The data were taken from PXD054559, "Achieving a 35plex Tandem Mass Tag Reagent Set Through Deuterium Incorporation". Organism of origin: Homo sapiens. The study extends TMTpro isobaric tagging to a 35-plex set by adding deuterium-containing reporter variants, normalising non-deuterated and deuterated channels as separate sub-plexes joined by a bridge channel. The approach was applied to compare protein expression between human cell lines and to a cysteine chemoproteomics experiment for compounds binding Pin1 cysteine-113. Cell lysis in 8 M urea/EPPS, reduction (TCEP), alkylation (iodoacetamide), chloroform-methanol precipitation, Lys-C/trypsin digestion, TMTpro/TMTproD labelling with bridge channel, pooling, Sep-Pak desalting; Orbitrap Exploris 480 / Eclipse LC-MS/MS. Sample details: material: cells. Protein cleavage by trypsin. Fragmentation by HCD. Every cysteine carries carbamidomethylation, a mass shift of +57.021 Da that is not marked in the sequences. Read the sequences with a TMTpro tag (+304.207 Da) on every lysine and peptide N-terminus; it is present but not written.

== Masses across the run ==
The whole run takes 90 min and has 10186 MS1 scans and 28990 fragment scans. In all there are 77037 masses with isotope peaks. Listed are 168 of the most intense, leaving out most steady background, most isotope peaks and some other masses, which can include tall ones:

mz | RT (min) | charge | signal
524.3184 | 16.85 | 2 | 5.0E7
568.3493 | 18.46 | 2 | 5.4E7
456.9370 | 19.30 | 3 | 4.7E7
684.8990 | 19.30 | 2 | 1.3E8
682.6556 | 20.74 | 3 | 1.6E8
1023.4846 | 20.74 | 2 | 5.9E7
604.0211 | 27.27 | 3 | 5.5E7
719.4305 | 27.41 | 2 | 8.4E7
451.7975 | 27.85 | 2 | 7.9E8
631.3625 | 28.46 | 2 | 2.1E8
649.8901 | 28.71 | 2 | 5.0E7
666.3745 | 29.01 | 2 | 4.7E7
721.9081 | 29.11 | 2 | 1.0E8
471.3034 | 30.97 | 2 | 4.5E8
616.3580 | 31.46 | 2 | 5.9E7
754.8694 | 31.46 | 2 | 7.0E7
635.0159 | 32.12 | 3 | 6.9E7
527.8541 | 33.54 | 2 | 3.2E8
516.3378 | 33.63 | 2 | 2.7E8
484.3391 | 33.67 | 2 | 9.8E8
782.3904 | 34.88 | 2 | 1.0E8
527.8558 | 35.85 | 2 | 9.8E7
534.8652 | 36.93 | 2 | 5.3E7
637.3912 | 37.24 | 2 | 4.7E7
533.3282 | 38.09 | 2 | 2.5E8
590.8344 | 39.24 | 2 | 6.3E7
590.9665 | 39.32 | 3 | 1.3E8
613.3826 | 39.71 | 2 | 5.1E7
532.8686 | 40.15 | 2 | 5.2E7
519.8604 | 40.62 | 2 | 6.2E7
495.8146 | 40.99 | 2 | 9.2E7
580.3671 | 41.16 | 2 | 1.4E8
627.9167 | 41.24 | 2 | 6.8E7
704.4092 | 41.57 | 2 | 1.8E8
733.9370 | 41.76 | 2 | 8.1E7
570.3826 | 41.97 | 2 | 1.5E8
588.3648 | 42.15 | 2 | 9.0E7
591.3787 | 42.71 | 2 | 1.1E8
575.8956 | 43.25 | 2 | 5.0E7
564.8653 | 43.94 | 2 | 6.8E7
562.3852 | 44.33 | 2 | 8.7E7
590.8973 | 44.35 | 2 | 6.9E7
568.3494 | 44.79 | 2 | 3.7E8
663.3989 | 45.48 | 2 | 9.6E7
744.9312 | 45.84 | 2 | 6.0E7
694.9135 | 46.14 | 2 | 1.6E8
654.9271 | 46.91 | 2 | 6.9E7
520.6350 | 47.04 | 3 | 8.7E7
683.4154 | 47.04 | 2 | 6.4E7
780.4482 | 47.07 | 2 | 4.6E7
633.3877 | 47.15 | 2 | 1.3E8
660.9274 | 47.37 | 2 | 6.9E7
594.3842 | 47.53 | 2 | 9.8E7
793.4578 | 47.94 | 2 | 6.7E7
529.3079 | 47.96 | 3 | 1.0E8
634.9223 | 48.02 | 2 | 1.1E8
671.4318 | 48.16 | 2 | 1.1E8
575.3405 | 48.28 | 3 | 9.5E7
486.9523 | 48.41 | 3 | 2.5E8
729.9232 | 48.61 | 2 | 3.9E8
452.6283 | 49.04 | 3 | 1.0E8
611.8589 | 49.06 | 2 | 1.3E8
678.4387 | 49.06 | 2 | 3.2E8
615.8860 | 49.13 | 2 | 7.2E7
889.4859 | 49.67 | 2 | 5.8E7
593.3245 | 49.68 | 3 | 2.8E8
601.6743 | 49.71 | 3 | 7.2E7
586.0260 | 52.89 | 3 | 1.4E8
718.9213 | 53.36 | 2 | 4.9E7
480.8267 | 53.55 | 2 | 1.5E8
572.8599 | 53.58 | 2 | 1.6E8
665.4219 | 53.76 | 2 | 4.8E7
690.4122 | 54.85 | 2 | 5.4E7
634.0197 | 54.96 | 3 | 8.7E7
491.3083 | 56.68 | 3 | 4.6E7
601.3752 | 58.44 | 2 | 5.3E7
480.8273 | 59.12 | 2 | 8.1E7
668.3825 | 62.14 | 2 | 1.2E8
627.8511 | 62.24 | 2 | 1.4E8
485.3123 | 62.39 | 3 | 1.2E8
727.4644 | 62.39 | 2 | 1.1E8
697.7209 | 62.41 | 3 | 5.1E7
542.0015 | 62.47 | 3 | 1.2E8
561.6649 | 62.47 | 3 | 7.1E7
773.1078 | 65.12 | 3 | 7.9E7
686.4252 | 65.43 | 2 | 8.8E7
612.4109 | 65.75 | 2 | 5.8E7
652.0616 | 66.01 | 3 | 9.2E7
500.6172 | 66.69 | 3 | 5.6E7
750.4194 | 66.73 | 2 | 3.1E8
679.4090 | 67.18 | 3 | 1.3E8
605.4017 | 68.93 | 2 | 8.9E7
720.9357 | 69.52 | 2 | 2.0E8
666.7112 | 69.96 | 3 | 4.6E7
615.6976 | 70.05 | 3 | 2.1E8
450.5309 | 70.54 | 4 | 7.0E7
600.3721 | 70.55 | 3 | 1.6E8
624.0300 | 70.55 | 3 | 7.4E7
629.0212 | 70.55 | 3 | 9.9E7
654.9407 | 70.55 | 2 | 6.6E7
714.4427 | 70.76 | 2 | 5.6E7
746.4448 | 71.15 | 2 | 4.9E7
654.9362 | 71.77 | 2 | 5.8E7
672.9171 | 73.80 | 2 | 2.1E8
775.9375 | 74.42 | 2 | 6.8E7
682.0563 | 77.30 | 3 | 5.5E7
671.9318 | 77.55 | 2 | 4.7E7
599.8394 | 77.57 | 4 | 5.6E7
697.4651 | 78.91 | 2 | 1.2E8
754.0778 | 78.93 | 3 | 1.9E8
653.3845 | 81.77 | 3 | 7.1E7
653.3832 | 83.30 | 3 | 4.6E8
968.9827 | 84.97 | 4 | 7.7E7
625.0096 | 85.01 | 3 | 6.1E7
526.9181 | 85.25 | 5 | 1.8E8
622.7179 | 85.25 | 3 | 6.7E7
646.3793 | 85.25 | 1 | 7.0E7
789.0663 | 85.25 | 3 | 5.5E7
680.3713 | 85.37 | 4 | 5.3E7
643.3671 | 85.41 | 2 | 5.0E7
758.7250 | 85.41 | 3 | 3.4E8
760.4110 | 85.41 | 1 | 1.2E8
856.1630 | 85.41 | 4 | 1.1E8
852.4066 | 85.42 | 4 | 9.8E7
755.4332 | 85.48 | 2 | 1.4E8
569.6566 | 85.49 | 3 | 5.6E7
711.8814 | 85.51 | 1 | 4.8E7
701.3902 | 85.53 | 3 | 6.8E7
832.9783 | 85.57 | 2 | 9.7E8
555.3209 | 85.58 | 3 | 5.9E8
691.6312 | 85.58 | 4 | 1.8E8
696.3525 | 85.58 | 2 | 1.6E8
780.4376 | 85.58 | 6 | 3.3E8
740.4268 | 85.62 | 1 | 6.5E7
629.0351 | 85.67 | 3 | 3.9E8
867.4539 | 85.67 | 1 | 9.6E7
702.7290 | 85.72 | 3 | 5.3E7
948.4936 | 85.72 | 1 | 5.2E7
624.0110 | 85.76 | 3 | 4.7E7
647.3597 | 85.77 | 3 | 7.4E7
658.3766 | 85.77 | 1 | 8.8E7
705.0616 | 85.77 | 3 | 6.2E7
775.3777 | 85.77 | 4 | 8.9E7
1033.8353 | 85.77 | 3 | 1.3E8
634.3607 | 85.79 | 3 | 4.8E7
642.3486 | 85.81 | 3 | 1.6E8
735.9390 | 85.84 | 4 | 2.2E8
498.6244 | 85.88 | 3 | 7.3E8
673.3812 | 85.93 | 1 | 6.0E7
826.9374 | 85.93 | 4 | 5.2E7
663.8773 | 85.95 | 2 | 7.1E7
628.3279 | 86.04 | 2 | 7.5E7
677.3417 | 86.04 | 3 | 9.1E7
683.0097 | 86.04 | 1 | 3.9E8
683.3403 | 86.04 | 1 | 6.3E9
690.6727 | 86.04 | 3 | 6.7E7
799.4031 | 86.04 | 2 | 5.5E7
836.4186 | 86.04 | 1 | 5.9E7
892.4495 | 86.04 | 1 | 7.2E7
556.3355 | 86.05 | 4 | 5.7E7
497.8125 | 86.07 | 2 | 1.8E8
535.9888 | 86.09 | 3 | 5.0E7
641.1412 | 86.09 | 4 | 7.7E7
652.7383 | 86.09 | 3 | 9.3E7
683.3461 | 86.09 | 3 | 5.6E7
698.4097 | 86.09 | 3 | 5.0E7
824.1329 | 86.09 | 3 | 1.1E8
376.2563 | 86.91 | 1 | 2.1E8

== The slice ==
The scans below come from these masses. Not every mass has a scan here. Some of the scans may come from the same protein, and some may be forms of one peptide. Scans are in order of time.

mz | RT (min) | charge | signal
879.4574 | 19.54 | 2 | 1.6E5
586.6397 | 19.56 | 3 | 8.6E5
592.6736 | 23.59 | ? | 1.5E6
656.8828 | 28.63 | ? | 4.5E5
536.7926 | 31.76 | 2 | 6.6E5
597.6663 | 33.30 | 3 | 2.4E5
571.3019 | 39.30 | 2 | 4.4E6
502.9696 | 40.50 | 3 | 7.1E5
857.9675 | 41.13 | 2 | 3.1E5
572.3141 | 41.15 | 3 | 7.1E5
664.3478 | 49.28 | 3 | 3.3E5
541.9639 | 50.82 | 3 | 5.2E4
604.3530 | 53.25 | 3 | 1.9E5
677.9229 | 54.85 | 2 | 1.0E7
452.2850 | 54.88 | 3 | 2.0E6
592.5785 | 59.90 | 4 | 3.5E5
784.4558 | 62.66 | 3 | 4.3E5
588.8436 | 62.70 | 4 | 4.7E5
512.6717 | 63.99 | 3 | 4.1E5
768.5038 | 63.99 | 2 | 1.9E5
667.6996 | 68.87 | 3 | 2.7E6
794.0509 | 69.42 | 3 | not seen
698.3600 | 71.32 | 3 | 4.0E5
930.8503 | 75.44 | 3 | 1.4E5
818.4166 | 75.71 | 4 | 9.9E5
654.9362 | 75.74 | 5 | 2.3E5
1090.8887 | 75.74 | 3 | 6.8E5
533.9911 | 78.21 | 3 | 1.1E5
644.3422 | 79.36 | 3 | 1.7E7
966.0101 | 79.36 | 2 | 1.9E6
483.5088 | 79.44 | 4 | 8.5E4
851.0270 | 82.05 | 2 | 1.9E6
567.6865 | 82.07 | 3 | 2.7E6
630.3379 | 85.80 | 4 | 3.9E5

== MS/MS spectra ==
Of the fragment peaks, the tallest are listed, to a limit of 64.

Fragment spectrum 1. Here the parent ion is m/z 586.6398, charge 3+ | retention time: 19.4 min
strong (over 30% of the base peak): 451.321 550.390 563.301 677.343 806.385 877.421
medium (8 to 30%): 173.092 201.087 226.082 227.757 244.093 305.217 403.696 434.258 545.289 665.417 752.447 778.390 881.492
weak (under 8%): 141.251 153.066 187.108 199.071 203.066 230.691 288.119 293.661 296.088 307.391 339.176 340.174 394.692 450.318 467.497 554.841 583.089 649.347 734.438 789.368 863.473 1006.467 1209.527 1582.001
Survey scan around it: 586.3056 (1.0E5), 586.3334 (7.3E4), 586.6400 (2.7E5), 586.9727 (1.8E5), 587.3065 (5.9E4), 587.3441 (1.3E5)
Top hit: EENEAESDVK
Posterior probability: 99%
Ions assigned: 173.092 -> internal EA-CO, 201.087 -> internal EA, 203.066 -> internal SD, 226.082 -> internal EN-H2O, 244.093 -> internal EN, 288.119 -> internal AES, 305.217 -> intact tag, 434.258 -> b(1), 451.321 -> y(1), 545.289 -> b(2)-H2O, 550.390 -> y(2), 563.301 -> b(2), 649.347 -> a(3), 665.417 -> y(3), 677.343 -> b(3), 734.438 -> y(4)-H2O, 752.447 -> y(4), 778.390 -> a(4), 789.368 -> b(4)-NH3, 806.385 -> b(4), 877.421 -> b(5), 881.492 -> y(5), 1006.467 -> b(6)

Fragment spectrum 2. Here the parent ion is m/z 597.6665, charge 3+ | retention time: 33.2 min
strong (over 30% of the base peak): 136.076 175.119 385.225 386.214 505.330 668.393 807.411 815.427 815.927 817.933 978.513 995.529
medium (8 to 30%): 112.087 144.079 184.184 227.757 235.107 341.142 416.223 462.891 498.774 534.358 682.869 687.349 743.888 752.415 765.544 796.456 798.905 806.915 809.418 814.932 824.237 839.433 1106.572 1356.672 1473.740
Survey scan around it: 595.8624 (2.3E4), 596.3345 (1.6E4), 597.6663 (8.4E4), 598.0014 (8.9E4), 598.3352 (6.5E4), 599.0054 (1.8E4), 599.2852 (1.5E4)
Top hit: ISYQPENIRPNR
Posterior probability: 99%
Ions assigned: 112.087 -> imm(R-NH3), 136.076 -> imm(Y), 175.119 -> y(1), 385.225 -> y(6)(2+), 386.214 -> y(3), 505.330 -> b(2), 668.393 -> b(3), 687.349 -> y(11)(2+), 752.415 -> y(6)-NH3, 796.456 -> b(4), 978.513 -> y(8)-NH3, 995.529 -> y(8), 1106.572 -> y(9)-NH3, 1356.672 -> y(11)-NH3

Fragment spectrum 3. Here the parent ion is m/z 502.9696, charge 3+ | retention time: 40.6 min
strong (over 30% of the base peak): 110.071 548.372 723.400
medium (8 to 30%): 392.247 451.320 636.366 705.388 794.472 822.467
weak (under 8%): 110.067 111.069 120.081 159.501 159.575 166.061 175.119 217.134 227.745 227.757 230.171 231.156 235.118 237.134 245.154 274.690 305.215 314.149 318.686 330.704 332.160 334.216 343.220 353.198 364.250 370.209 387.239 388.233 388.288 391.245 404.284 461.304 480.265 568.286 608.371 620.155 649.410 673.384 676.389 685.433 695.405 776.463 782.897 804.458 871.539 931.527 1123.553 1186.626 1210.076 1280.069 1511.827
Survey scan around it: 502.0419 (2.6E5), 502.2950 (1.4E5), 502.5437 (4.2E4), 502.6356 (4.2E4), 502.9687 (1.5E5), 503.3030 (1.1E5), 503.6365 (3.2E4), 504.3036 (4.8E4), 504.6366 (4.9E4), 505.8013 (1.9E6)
Top hit: SPFSVHPK
Posterior probability: 99%
Ions assigned: 110.071 -> imm(H), 120.081 -> imm(F), 235.118 -> internal HP, 237.134 -> internal VH, 274.690 -> y(2)(2+), 305.215 -> intact tag, 314.149 -> internal PFS-H2O, 332.160 -> internal PFS, 343.220 -> y(3)(2+), 364.250 -> a(1), 392.247 -> b(1), 451.320 -> y(1), 461.304 -> a(2), 480.265 -> b(6)(2+), 548.372 -> y(2), 568.286 -> internal PFSVH, 608.371 -> a(3), 636.366 -> b(3), 685.433 -> y(3), 695.405 -> a(4), 705.388 -> b(4)-H2O, 723.400 -> b(4), 794.472 -> a(5), 804.458 -> b(5)-H2O, 822.467 -> b(5), 871.539 -> y(5)

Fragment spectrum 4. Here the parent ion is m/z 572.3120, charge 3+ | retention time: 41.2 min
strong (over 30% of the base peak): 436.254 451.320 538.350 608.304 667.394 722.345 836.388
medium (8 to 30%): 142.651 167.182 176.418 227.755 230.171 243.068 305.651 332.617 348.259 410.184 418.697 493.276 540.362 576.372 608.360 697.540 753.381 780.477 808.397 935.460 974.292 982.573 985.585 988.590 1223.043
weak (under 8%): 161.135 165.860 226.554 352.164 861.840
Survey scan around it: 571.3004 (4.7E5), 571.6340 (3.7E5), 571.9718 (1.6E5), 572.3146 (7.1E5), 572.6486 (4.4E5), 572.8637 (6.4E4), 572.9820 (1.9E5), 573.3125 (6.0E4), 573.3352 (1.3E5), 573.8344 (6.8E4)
Top hit: MGDNNVIESK
Posterior probability: 99%
Ions assigned: 436.254 -> b(1), 451.320 -> y(1), 493.276 -> b(2), 538.350 -> y(2), 608.304 -> b(3), 667.394 -> y(3), 722.345 -> b(4), 780.477 -> y(4), 808.397 -> a(5), 836.388 -> b(5), 935.460 -> b(6)

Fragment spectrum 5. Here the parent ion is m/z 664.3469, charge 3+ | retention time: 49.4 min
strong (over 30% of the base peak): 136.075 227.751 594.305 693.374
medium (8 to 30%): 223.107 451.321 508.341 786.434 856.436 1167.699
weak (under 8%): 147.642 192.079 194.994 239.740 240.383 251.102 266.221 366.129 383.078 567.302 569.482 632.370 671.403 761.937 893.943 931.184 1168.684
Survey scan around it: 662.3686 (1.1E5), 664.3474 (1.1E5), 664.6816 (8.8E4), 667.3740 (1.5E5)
Top hit: SSDVYVSYDYGK
Posterior probability: 99%
Ions assigned: 136.075 -> imm(Y), 223.107 -> internal SY-CO, 251.102 -> internal SY, 366.129 -> internal SYD, 451.321 -> y(1), 508.341 -> y(2), 594.305 -> b(3), 671.403 -> y(3), 693.374 -> b(4), 786.434 -> y(4), 856.436 -> b(5)

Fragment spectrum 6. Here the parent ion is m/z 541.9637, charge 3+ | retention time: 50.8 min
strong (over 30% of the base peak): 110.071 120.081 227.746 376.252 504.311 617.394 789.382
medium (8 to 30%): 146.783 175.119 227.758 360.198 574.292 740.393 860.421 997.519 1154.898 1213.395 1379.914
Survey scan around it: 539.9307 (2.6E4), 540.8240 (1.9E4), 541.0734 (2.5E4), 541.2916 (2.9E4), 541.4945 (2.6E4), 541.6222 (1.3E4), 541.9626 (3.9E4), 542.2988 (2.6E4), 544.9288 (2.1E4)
Top hit: AQIFANTVDNAR
Posterior probability: 99%
Ions assigned: 120.081 -> imm(F), 175.119 -> y(1), 360.198 -> y(3), 376.252 -> b(1), 504.311 -> b(2), 574.292 -> y(5), 617.394 -> b(3), 789.382 -> y(7), 860.421 -> y(8)

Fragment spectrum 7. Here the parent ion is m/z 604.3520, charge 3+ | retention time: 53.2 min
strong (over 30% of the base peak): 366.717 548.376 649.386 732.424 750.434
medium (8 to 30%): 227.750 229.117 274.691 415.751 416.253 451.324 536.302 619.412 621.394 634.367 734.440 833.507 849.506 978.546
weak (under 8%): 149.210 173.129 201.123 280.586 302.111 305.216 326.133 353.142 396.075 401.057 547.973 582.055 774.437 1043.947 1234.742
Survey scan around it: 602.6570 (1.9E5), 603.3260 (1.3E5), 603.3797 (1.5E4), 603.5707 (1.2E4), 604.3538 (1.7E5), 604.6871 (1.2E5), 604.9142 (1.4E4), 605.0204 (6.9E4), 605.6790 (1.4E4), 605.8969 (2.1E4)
Top hit: SSGLTVEVDAPK
Posterior probability: 99%
Ions assigned: 173.129 -> internal TV-CO, 201.123 -> internal TV, 229.117 -> internal VE, 274.691 -> y(2)(2+), 305.216 -> intact tag, 451.324 -> y(1), 536.302 -> b(3), 548.376 -> y(2), 619.412 -> y(3), 621.394 -> a(4), 649.386 -> b(4), 732.424 -> b(5)-H2O, 734.440 -> y(4), 750.434 -> b(5), 833.507 -> y(5), 849.506 -> b(6), 978.546 -> b(7)

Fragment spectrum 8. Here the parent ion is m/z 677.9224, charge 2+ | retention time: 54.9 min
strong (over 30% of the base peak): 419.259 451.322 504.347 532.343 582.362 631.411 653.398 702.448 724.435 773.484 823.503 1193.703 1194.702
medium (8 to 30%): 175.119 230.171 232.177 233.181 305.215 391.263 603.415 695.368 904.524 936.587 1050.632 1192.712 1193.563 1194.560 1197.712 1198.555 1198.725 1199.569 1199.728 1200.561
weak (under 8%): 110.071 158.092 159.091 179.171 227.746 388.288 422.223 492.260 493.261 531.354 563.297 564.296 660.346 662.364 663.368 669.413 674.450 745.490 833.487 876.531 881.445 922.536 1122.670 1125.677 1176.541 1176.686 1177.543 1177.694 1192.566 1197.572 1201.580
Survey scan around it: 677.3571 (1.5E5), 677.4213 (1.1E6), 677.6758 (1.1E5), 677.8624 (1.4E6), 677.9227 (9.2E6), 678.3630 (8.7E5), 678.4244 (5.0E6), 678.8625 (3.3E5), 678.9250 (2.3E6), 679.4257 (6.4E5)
Top hit: NIVAAMK
Posterior probability: 99%
Ions assigned: 305.215 -> intact tag, 391.263 -> a(1), 419.259 -> b(1), 451.322 -> y(1), 504.347 -> a(2), 532.343 -> b(2), 582.362 -> y(2), 603.415 -> a(3), 631.411 -> b(3), 653.398 -> y(3), 669.413 -> parent-NH3(2+), 674.450 -> a(4), 702.448 -> b(4), 724.435 -> y(4), 745.490 -> a(5), 773.484 -> b(5), 823.503 -> y(5), 876.531 -> a(6), 904.524 -> b(6), 936.587 -> y(6)

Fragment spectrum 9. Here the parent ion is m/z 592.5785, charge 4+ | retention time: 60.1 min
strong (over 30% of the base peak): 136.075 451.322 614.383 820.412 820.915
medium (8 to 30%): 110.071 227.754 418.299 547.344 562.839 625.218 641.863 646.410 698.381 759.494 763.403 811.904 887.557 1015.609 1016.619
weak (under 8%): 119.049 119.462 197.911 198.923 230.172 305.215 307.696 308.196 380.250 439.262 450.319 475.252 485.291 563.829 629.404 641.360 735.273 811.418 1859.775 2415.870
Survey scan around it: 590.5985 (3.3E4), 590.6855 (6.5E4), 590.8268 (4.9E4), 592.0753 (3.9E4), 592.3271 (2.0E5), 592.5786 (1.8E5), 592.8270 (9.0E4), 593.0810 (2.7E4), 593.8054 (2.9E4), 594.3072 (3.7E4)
Top hit: IEVLQQHENEDIYK with an M+1 precursor
Posterior probability: 99%
Ions assigned: 110.071 -> imm(H), 136.075 -> imm(Y), 305.215 -> intact tag, 307.696 -> y(2)(2+), 308.196 -> y(2)(2+) isotope, 418.299 -> b(1), 451.322 -> y(1), 547.344 -> b(2), 614.383 -> y(2), 641.360 -> b(8)(2+), 641.863 -> b(8)(2+) isotope, 646.410 -> b(3), 698.381 -> b(9)(2+), 759.494 -> b(4), 811.418 -> b(11)-H2O(2+), 811.904 -> b(11)-NH3(2+), 820.412 -> b(11)(2+), 820.915 -> b(11)(2+) isotope, 887.557 -> b(5), 1015.609 -> b(6), 1016.619 -> b(6) isotope

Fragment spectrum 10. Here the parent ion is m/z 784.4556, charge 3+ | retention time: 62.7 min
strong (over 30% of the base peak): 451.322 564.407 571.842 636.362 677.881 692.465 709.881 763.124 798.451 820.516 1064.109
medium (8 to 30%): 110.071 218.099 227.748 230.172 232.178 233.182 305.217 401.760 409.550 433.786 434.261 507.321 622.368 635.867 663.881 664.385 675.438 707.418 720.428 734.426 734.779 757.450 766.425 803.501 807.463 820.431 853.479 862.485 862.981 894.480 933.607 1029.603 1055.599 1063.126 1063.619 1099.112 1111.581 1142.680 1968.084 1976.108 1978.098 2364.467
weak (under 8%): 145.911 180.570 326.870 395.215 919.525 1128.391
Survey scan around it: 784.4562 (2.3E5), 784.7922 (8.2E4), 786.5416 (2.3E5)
Top hit: EKFEEM(ox)IQQIK
Posterior probability: 99%
Ions assigned: 305.217 -> intact tag, 433.786 -> b(2)(2+), 434.261 -> b(1), 451.322 -> y(1), 507.321 -> b(3)(2+), 564.407 -> y(2), 571.842 -> b(4)(2+), 636.362 -> b(5)(2+), 675.438 -> y(3)-NH3, 692.465 -> y(3), 709.881 -> b(6)(2+), 763.124 -> parent-CH4SO(3+), 766.425 -> b(7)(2+), 803.501 -> y(4)-NH3, 820.516 -> y(4), 894.480 -> b(9)(2+), 933.607 -> y(5), 1063.619 -> y(6)-NH3, 1142.680 -> b(4)

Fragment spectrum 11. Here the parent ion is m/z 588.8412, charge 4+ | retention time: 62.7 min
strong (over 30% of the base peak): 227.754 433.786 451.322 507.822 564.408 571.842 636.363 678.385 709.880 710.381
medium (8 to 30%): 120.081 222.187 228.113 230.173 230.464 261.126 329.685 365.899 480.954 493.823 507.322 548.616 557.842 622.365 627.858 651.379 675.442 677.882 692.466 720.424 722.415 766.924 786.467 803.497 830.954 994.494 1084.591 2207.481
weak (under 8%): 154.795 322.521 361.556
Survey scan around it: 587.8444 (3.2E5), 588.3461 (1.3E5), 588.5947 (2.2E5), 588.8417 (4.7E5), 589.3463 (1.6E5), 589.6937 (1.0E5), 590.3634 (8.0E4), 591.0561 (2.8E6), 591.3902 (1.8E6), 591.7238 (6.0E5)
Top hit: EKFEEM(ox)IQQIK with an M+1 precursor
Posterior probability: 95%
Ions assigned: 120.081 -> imm(F), 261.126 -> internal M(ox)I, 433.786 -> b(2)(2+), 451.322 -> y(1), 507.322 -> b(3)(2+), 507.822 -> b(3)(2+) isotope, 564.408 -> y(2), 571.842 -> b(4)(2+), 636.363 -> b(5)(2+), 675.442 -> y(3)-NH3, 692.466 -> y(3), 709.880 -> b(6)(2+), 710.381 -> b(6)(2+) isotope, 803.497 -> y(4)-NH3

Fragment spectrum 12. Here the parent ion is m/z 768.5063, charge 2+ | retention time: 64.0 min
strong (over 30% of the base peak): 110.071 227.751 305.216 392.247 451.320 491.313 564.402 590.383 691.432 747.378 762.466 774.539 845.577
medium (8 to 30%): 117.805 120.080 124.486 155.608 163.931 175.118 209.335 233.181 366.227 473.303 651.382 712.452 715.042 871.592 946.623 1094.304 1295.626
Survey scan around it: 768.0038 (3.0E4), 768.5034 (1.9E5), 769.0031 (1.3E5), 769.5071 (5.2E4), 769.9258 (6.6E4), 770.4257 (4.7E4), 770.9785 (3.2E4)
Top hit: SVVTAPIIK
Posterior probability: 99%
Ions assigned: 305.216 -> intact tag, 392.247 -> b(1), 451.320 -> y(1), 473.303 -> b(2)-H2O, 491.313 -> b(2), 564.402 -> y(2), 590.383 -> b(3), 691.432 -> b(4), 762.466 -> b(5), 774.539 -> y(4), 845.577 -> y(5), 946.623 -> y(6)

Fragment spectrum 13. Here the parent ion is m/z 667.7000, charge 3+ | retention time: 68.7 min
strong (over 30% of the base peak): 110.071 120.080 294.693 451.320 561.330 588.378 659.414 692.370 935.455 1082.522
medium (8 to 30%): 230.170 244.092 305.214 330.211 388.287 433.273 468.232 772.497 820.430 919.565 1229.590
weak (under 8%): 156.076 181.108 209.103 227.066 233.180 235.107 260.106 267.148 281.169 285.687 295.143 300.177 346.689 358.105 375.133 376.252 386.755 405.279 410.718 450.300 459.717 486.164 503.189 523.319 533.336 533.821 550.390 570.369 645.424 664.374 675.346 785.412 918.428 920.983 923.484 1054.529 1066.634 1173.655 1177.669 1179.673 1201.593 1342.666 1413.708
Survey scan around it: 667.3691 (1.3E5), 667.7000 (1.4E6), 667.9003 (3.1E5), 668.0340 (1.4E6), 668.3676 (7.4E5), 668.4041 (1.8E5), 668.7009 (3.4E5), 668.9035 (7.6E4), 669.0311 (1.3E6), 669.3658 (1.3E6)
Top hit: QQMQDFFLAHK
Posterior probability: 99%
Ions assigned: 110.071 -> imm(H), 120.080 -> imm(F), 181.108 -> internal AH-CO, 209.103 -> internal AH, 244.092 -> internal QD, 260.106 -> internal QM, 267.148 -> internal FF-CO, 294.693 -> y(2)(2+), 295.143 -> internal FF, 305.214 -> intact tag, 330.211 -> y(3)(2+), 375.133 -> internal MQD, 386.755 -> y(4)(2+), 405.279 -> a(1), 433.273 -> b(1), 451.320 -> y(1), 503.189 -> internal QMQD, 533.336 -> a(2), 533.821 -> y(6)(2+), 561.330 -> b(2), 570.369 -> y(2)-H2O, 588.378 -> y(2), 659.414 -> y(3), 664.374 -> a(3), 675.346 -> b(3)-NH3, 692.370 -> b(3), 772.497 -> y(4), 820.430 -> b(4), 918.428 -> b(5)-NH3, 919.565 -> y(5), 935.455 -> b(5), 1054.529 -> a(6), 1066.634 -> y(6), 1082.522 -> b(6), 1201.593 -> a(7), 1229.590 -> b(7), 1342.666 -> b(8), 1413.708 -> b(9)

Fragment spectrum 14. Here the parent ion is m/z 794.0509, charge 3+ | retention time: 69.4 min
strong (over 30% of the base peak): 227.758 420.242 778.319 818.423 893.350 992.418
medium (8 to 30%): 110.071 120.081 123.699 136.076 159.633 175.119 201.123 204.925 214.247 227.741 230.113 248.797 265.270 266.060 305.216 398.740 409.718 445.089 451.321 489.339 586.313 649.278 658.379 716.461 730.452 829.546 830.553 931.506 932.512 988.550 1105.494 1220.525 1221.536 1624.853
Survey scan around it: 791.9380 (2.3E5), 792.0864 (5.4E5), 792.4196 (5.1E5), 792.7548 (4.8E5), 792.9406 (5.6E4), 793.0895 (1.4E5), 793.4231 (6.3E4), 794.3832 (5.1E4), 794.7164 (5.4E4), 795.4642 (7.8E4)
Top hit: DPSVDITQDLVDESEEER
Posterior probability: 99%
Ions assigned: 175.119 -> y(1), 230.113 -> internal TQ, 305.216 -> intact tag, 420.242 -> b(1), 586.313 -> b(3)-H2O, 649.278 -> y(5), 778.319 -> y(6), 818.423 -> b(5), 893.350 -> y(7), 931.506 -> b(6), 932.512 -> b(6) isotope, 992.418 -> y(8), 1105.494 -> y(9), 1220.525 -> y(10)

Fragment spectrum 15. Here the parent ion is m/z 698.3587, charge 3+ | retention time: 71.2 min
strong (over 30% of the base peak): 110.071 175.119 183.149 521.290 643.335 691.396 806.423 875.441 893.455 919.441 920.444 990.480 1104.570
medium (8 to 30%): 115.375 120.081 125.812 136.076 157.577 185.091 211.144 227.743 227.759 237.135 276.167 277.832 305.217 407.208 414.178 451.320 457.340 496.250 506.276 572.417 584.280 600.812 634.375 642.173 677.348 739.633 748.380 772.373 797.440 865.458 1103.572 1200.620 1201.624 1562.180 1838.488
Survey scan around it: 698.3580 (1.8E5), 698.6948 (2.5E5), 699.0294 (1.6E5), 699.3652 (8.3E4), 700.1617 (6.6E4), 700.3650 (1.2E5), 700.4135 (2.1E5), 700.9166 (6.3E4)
Top hit: TDLGDSPLAFEHVMTR
Posterior probability: 99%
Ions assigned: 110.071 -> imm(H), 120.081 -> imm(F), 175.119 -> y(1), 183.149 -> internal PL-CO, 185.091 -> internal SP, 211.144 -> internal PL, 237.135 -> internal HV, 276.167 -> y(2), 305.217 -> intact tag, 407.208 -> y(3), 414.178 -> internal FEH, 506.276 -> y(4), 521.290 -> b(2), 600.812 -> y(10)(2+), 634.375 -> b(3), 643.335 -> y(5), 691.396 -> b(4), 772.373 -> y(6), 806.423 -> b(5), 865.458 -> a(6), 875.441 -> b(6)-H2O, 893.455 -> b(6), 919.441 -> y(7), 920.444 -> y(7) isotope, 990.480 -> y(8), 1200.620 -> y(10)

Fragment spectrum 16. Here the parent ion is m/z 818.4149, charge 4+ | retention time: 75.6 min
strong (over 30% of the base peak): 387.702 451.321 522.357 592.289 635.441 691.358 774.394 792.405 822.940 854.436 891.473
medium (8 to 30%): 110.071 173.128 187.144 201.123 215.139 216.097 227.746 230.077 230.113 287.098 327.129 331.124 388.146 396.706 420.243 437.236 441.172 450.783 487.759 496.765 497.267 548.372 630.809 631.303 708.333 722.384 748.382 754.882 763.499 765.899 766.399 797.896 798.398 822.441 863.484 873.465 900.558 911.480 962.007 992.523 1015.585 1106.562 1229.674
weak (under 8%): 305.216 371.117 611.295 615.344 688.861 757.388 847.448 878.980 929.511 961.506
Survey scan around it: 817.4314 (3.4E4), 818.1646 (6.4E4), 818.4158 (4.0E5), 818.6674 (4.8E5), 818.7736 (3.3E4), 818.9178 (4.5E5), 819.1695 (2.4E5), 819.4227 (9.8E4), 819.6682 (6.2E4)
Top hit: DGDVTVTNDGATILSMM(ox)DVDHQIAK
Posterior probability: 90%
Also possible: DGDVTVTNDGATILSM(ox)MDVDHQIAK, 10%
Same sequence; the site is what is uncertain.
Ions assigned for the first candidate: 110.071 -> imm(H), 173.128 -> internal VT-CO, 187.144 -> internal TI-CO, 201.123 -> internal VT, 215.139 -> internal TI, 216.097 -> internal TN, 230.077 -> internal ND, 230.113 -> internal GAT, 287.098 -> internal NDG, 305.216 -> intact tag, 331.124 -> internal TND, 388.146 -> internal TNDG, 420.243 -> b(1), 450.783 -> y(5)(2+), 451.321 -> y(1), 522.357 -> y(2), 592.289 -> b(3), 615.344 -> y(8)(2+), 635.441 -> y(3), 688.861 -> y(9)(2+), 691.358 -> b(4), 763.499 -> y(4), 765.899 -> y(11)-CH4SO(2+), 766.399 -> y(11)-CH4SO(2+) isotope, 774.394 -> b(5)-H2O, 792.405 -> b(5), 797.896 -> y(11)(2+), 798.398 -> y(11)(2+) isotope, 822.441 -> y(12)-CH4SO(2+), 822.940 -> y(12)-CH4SO(2+) isotope, 854.436 -> y(12)(2+), 863.484 -> a(6), 873.465 -> b(6)-H2O, 891.473 -> b(6), 900.558 -> y(5), 929.511 -> y(14)-CH4SO(2+), 961.506 -> y(14)(2+), 962.007 -> y(14)(2+) isotope, 992.523 -> b(7), 1015.585 -> y(6), 1106.562 -> b(8), 1229.674 -> y(8)

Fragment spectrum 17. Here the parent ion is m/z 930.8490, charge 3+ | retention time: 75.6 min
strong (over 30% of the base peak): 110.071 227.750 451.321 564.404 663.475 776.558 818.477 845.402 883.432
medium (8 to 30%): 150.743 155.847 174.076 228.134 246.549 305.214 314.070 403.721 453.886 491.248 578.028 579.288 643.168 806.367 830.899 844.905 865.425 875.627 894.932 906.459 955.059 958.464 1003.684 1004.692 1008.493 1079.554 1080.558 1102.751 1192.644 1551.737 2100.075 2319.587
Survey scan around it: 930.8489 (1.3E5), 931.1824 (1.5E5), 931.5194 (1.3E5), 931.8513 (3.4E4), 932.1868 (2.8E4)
Top hit: STSTSDPVIEDDHVQVLVLK
Posterior probability: 99%
Ions assigned: 110.071 -> imm(H), 228.134 -> internal VQ, 305.214 -> intact tag, 451.321 -> y(1), 564.404 -> y(2), 663.475 -> y(3), 776.558 -> y(4), 844.905 -> b(13)(2+), 845.402 -> b(13)(2+) isotope, 865.425 -> b(6)-H2O, 875.627 -> y(5), 883.432 -> b(6), 958.464 -> b(15)(2+), 1003.684 -> y(6), 1079.554 -> b(8), 1080.558 -> b(8) isotope, 1102.751 -> y(7), 1192.644 -> b(9), 1551.737 -> b(12)

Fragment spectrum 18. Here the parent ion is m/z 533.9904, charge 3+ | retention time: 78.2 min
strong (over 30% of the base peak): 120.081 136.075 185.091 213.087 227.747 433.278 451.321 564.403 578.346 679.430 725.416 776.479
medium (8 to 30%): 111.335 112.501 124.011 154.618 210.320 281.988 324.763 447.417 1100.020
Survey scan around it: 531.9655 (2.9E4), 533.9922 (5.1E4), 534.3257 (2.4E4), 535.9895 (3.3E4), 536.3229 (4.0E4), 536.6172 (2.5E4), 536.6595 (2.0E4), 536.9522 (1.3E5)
Top hit: VSSFVPDLK
Posterior probability: 99%
Ions assigned: 120.081 -> imm(F), 185.091 -> internal PD-CO, 213.087 -> internal PD, 451.321 -> y(1), 564.403 -> y(2), 578.346 -> b(3), 679.430 -> y(3), 725.416 -> b(4), 776.479 -> y(4)

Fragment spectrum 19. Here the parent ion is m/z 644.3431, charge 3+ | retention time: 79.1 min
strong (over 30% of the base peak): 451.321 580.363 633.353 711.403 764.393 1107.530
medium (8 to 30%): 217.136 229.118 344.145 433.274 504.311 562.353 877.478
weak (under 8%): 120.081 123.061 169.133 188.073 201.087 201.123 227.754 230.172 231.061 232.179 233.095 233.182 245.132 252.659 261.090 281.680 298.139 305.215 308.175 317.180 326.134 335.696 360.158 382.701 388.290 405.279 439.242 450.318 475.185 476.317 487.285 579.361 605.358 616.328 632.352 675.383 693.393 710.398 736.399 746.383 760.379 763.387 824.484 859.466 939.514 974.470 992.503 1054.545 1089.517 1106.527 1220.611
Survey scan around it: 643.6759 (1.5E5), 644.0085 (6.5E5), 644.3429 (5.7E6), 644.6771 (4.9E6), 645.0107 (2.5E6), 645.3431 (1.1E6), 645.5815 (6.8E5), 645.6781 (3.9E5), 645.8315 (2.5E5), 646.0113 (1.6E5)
Top hit: QAEMLDDLMEK
Posterior probability: 99%
Ions assigned: 201.087 -> internal AE, 201.123 -> internal LD-CO, 217.136 -> internal ML-CO, 229.118 -> internal LD, 231.061 -> internal DD, 233.095 -> internal EM-CO, 245.132 -> internal ML, 261.090 -> internal EM, 281.680 -> y(2)-H2O(2+), 305.215 -> intact tag, 344.145 -> internal LDD, 360.158 -> internal MLD, 405.279 -> a(1), 433.274 -> b(1), 451.321 -> y(1), 475.185 -> internal MLDD, 476.317 -> a(2), 487.285 -> b(2)-NH3, 504.311 -> b(2), 562.353 -> y(2)-H2O, 580.363 -> y(2), 605.358 -> a(3), 616.328 -> b(3)-NH3, 633.353 -> b(3), 693.393 -> y(3)-H2O, 711.403 -> y(3), 736.399 -> a(4), 746.383 -> b(4)-H2O, 764.393 -> b(4), 824.484 -> y(4), 859.466 -> b(5)-H2O, 877.478 -> b(5), 939.514 -> y(5), 992.503 -> b(6), 1054.545 -> y(6), 1089.517 -> b(7)-H2O, 1107.530 -> b(7), 1220.611 -> b(8)

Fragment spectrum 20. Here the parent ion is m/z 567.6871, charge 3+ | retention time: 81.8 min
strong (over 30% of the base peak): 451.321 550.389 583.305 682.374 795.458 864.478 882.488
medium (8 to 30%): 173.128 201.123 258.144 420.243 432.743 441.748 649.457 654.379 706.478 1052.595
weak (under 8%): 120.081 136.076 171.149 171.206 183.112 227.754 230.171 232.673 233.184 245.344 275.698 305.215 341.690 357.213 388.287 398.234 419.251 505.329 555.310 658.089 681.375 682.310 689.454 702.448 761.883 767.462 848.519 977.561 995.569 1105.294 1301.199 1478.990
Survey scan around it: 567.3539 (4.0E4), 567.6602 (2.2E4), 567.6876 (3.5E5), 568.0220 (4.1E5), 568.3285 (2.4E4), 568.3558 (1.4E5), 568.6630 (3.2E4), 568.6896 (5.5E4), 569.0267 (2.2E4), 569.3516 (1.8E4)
Top hit: DYVISLGVVK
Posterior probability: 99%
Ions assigned: 136.076 -> imm(Y), 173.128 -> internal IS-CO, 183.112 -> internal IS-H2O, 201.123 -> internal IS, 258.144 -> internal SLG, 275.698 -> y(2)(2+), 305.215 -> intact tag, 357.213 -> internal SLGV, 420.243 -> b(1), 451.321 -> y(1), 550.389 -> y(2), 555.310 -> a(2), 583.305 -> b(2), 649.457 -> y(3), 654.379 -> a(3), 682.374 -> b(3), 689.454 -> y(4)-NH3, 706.478 -> y(4), 767.462 -> a(4), 795.458 -> b(4), 864.478 -> b(5)-H2O, 882.488 -> b(5), 977.561 -> b(6)-H2O, 995.569 -> b(6), 1052.595 -> b(7)

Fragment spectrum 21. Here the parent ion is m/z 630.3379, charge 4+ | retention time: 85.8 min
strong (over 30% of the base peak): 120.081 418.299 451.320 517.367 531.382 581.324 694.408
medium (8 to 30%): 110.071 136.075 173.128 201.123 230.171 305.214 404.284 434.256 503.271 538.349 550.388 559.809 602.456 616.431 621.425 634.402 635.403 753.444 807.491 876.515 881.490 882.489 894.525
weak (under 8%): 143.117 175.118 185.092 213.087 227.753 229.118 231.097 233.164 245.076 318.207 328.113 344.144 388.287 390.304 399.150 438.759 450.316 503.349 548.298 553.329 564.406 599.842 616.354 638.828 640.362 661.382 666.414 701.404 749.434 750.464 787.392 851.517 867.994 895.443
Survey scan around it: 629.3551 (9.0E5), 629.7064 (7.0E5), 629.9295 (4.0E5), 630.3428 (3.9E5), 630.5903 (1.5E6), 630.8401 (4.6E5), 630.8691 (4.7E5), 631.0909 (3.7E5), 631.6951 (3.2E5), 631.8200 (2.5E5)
Top hit: EFLLSLDDSVDETEAVK
Posterior probability: 90%
Ions assigned: 120.081 -> imm(F), 173.128 -> internal LS-CO, 201.123 -> internal LS, 213.087 -> internal ET-H2O, 229.118 -> internal LD, 231.097 -> internal ET, 245.076 -> internal DE, 305.214 -> intact tag, 344.144 -> internal LDD, 434.256 -> b(1), 451.320 -> y(1), 548.298 -> y(7)(2+), 550.388 -> y(2), 553.329 -> a(2), 581.324 -> b(2), 621.425 -> y(3), 666.414 -> a(3), 694.408 -> b(3), 750.464 -> y(4), 807.491 -> b(4), 851.517 -> y(5), 876.515 -> b(5)-H2O, 894.525 -> b(5)

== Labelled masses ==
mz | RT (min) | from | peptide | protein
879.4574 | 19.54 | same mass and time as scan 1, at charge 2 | EENEAESDVK | PRIM1
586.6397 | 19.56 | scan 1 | EENEAESDVK | PRIM1
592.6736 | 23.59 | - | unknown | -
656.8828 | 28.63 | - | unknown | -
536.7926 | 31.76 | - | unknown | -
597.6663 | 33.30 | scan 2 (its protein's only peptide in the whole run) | ISYQPENIRPNR | TRIM5 (rests on one peptide)
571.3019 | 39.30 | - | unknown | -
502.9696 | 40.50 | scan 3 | SPFSVHPK | PRIM1
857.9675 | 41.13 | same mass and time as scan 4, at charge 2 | MGDNNVIESK | DCTN6
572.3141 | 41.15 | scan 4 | MGDNNVIESK | DCTN6
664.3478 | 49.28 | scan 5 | SSDVYVSYDYGK | SORL1
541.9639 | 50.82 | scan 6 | AQIFANTVDNAR | KRT18 (or a close relative)
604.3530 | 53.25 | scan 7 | SSGLTVEVDAPK | KRT18 (or a close relative)
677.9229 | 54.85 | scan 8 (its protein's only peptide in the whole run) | NIVAAMK | BLVRB (rests on one peptide)
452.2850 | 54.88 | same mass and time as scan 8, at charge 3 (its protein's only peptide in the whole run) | NIVAAMK | BLVRB (rests on one peptide)
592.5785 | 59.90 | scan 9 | IEVLQQHENEDIYK with an M+1 precursor | KPNA3
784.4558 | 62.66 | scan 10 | EKFEEM(ox)IQQIK | CCT5
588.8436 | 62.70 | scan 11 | EKFEEM(ox)IQQIK with an M+1 precursor | CCT5
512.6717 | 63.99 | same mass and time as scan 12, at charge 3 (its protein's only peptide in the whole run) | SVVTAPIIK | NFRKB (rests on one peptide)
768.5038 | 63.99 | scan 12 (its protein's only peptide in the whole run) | SVVTAPIIK | NFRKB (rests on one peptide)
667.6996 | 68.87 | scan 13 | QQMQDFFLAHK | SRRT
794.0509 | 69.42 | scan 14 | DPSVDITQDLVDESEEER | PPP4R3A
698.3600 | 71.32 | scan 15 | TDLGDSPLAFEHVMTR | SORL1
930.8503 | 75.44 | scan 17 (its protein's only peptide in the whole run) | STSTSDPVIEDDHVQVLVLK | FBXO38 (rests on one peptide)
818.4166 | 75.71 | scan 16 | DGDVTVTNDGATILSMM(ox)DVDHQIAK (site uncertain) | CCT5
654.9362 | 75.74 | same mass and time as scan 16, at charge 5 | DGDVTVTNDGATILSMM(ox)DVDHQIAK (site uncertain) | CCT5
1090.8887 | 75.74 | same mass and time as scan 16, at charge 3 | DGDVTVTNDGATILSMM(ox)DVDHQIAK (site uncertain) | CCT5
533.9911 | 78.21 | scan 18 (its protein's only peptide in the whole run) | VSSFVPDLK | SMG6 (rests on one peptide)
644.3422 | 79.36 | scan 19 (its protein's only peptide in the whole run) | QAEMLDDLMEK | AK2 (rests on one peptide)
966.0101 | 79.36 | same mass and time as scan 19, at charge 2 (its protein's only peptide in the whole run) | QAEMLDDLMEK | AK2 (rests on one peptide)
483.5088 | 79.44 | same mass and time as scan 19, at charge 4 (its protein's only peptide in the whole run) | QAEMLDDLMEK | AK2 (rests on one peptide)
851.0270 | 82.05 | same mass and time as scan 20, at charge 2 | DYVISLGVVK | KPNA3 (or a close relative)
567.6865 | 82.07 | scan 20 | DYVISLGVVK | KPNA3 (or a close relative)
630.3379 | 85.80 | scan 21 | EFLLSLDDSVDETEAVK | SRRT

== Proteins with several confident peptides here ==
- Scans 1 and 3: 2 peptides of DNA primase small subunit (PRIM1, P49642). These scans cover residues 319-326 and 368-377 of its 420 residues.
- Scans 5 and 15: 2 peptides of Sortilin-related receptor (SORL1, Q92673). These scans cover residues 132-143 and 1824-1839 of its 2214 residues.
- Scans 6 and 7: 2 peptides of Keratin, type I cytoskeletal 18 (KRT18, P05783). These scans cover residues 138-149 and 230-241 of its 430 residues.
- Scans 9 and 20: 2 peptides of Importin subunit alpha-4 (KPNA3, O00505). These scans cover residues 193-202 and 462-475 of its 521 residues. 1 of the peptides could also come from a close relative.
- Scans 10, 11 and 16: 2 peptides of T-complex protein 1 subunit epsilon (CCT5, P48643). These scans cover residues 65-89 and 283-293 of its 541 residues.
- Scans 13 and 21: 2 peptides of Serrate RNA effector molecule homolog (SRRT, Q9BXP5). These scans cover residues 154-170 and 182-192 of its 876 residues.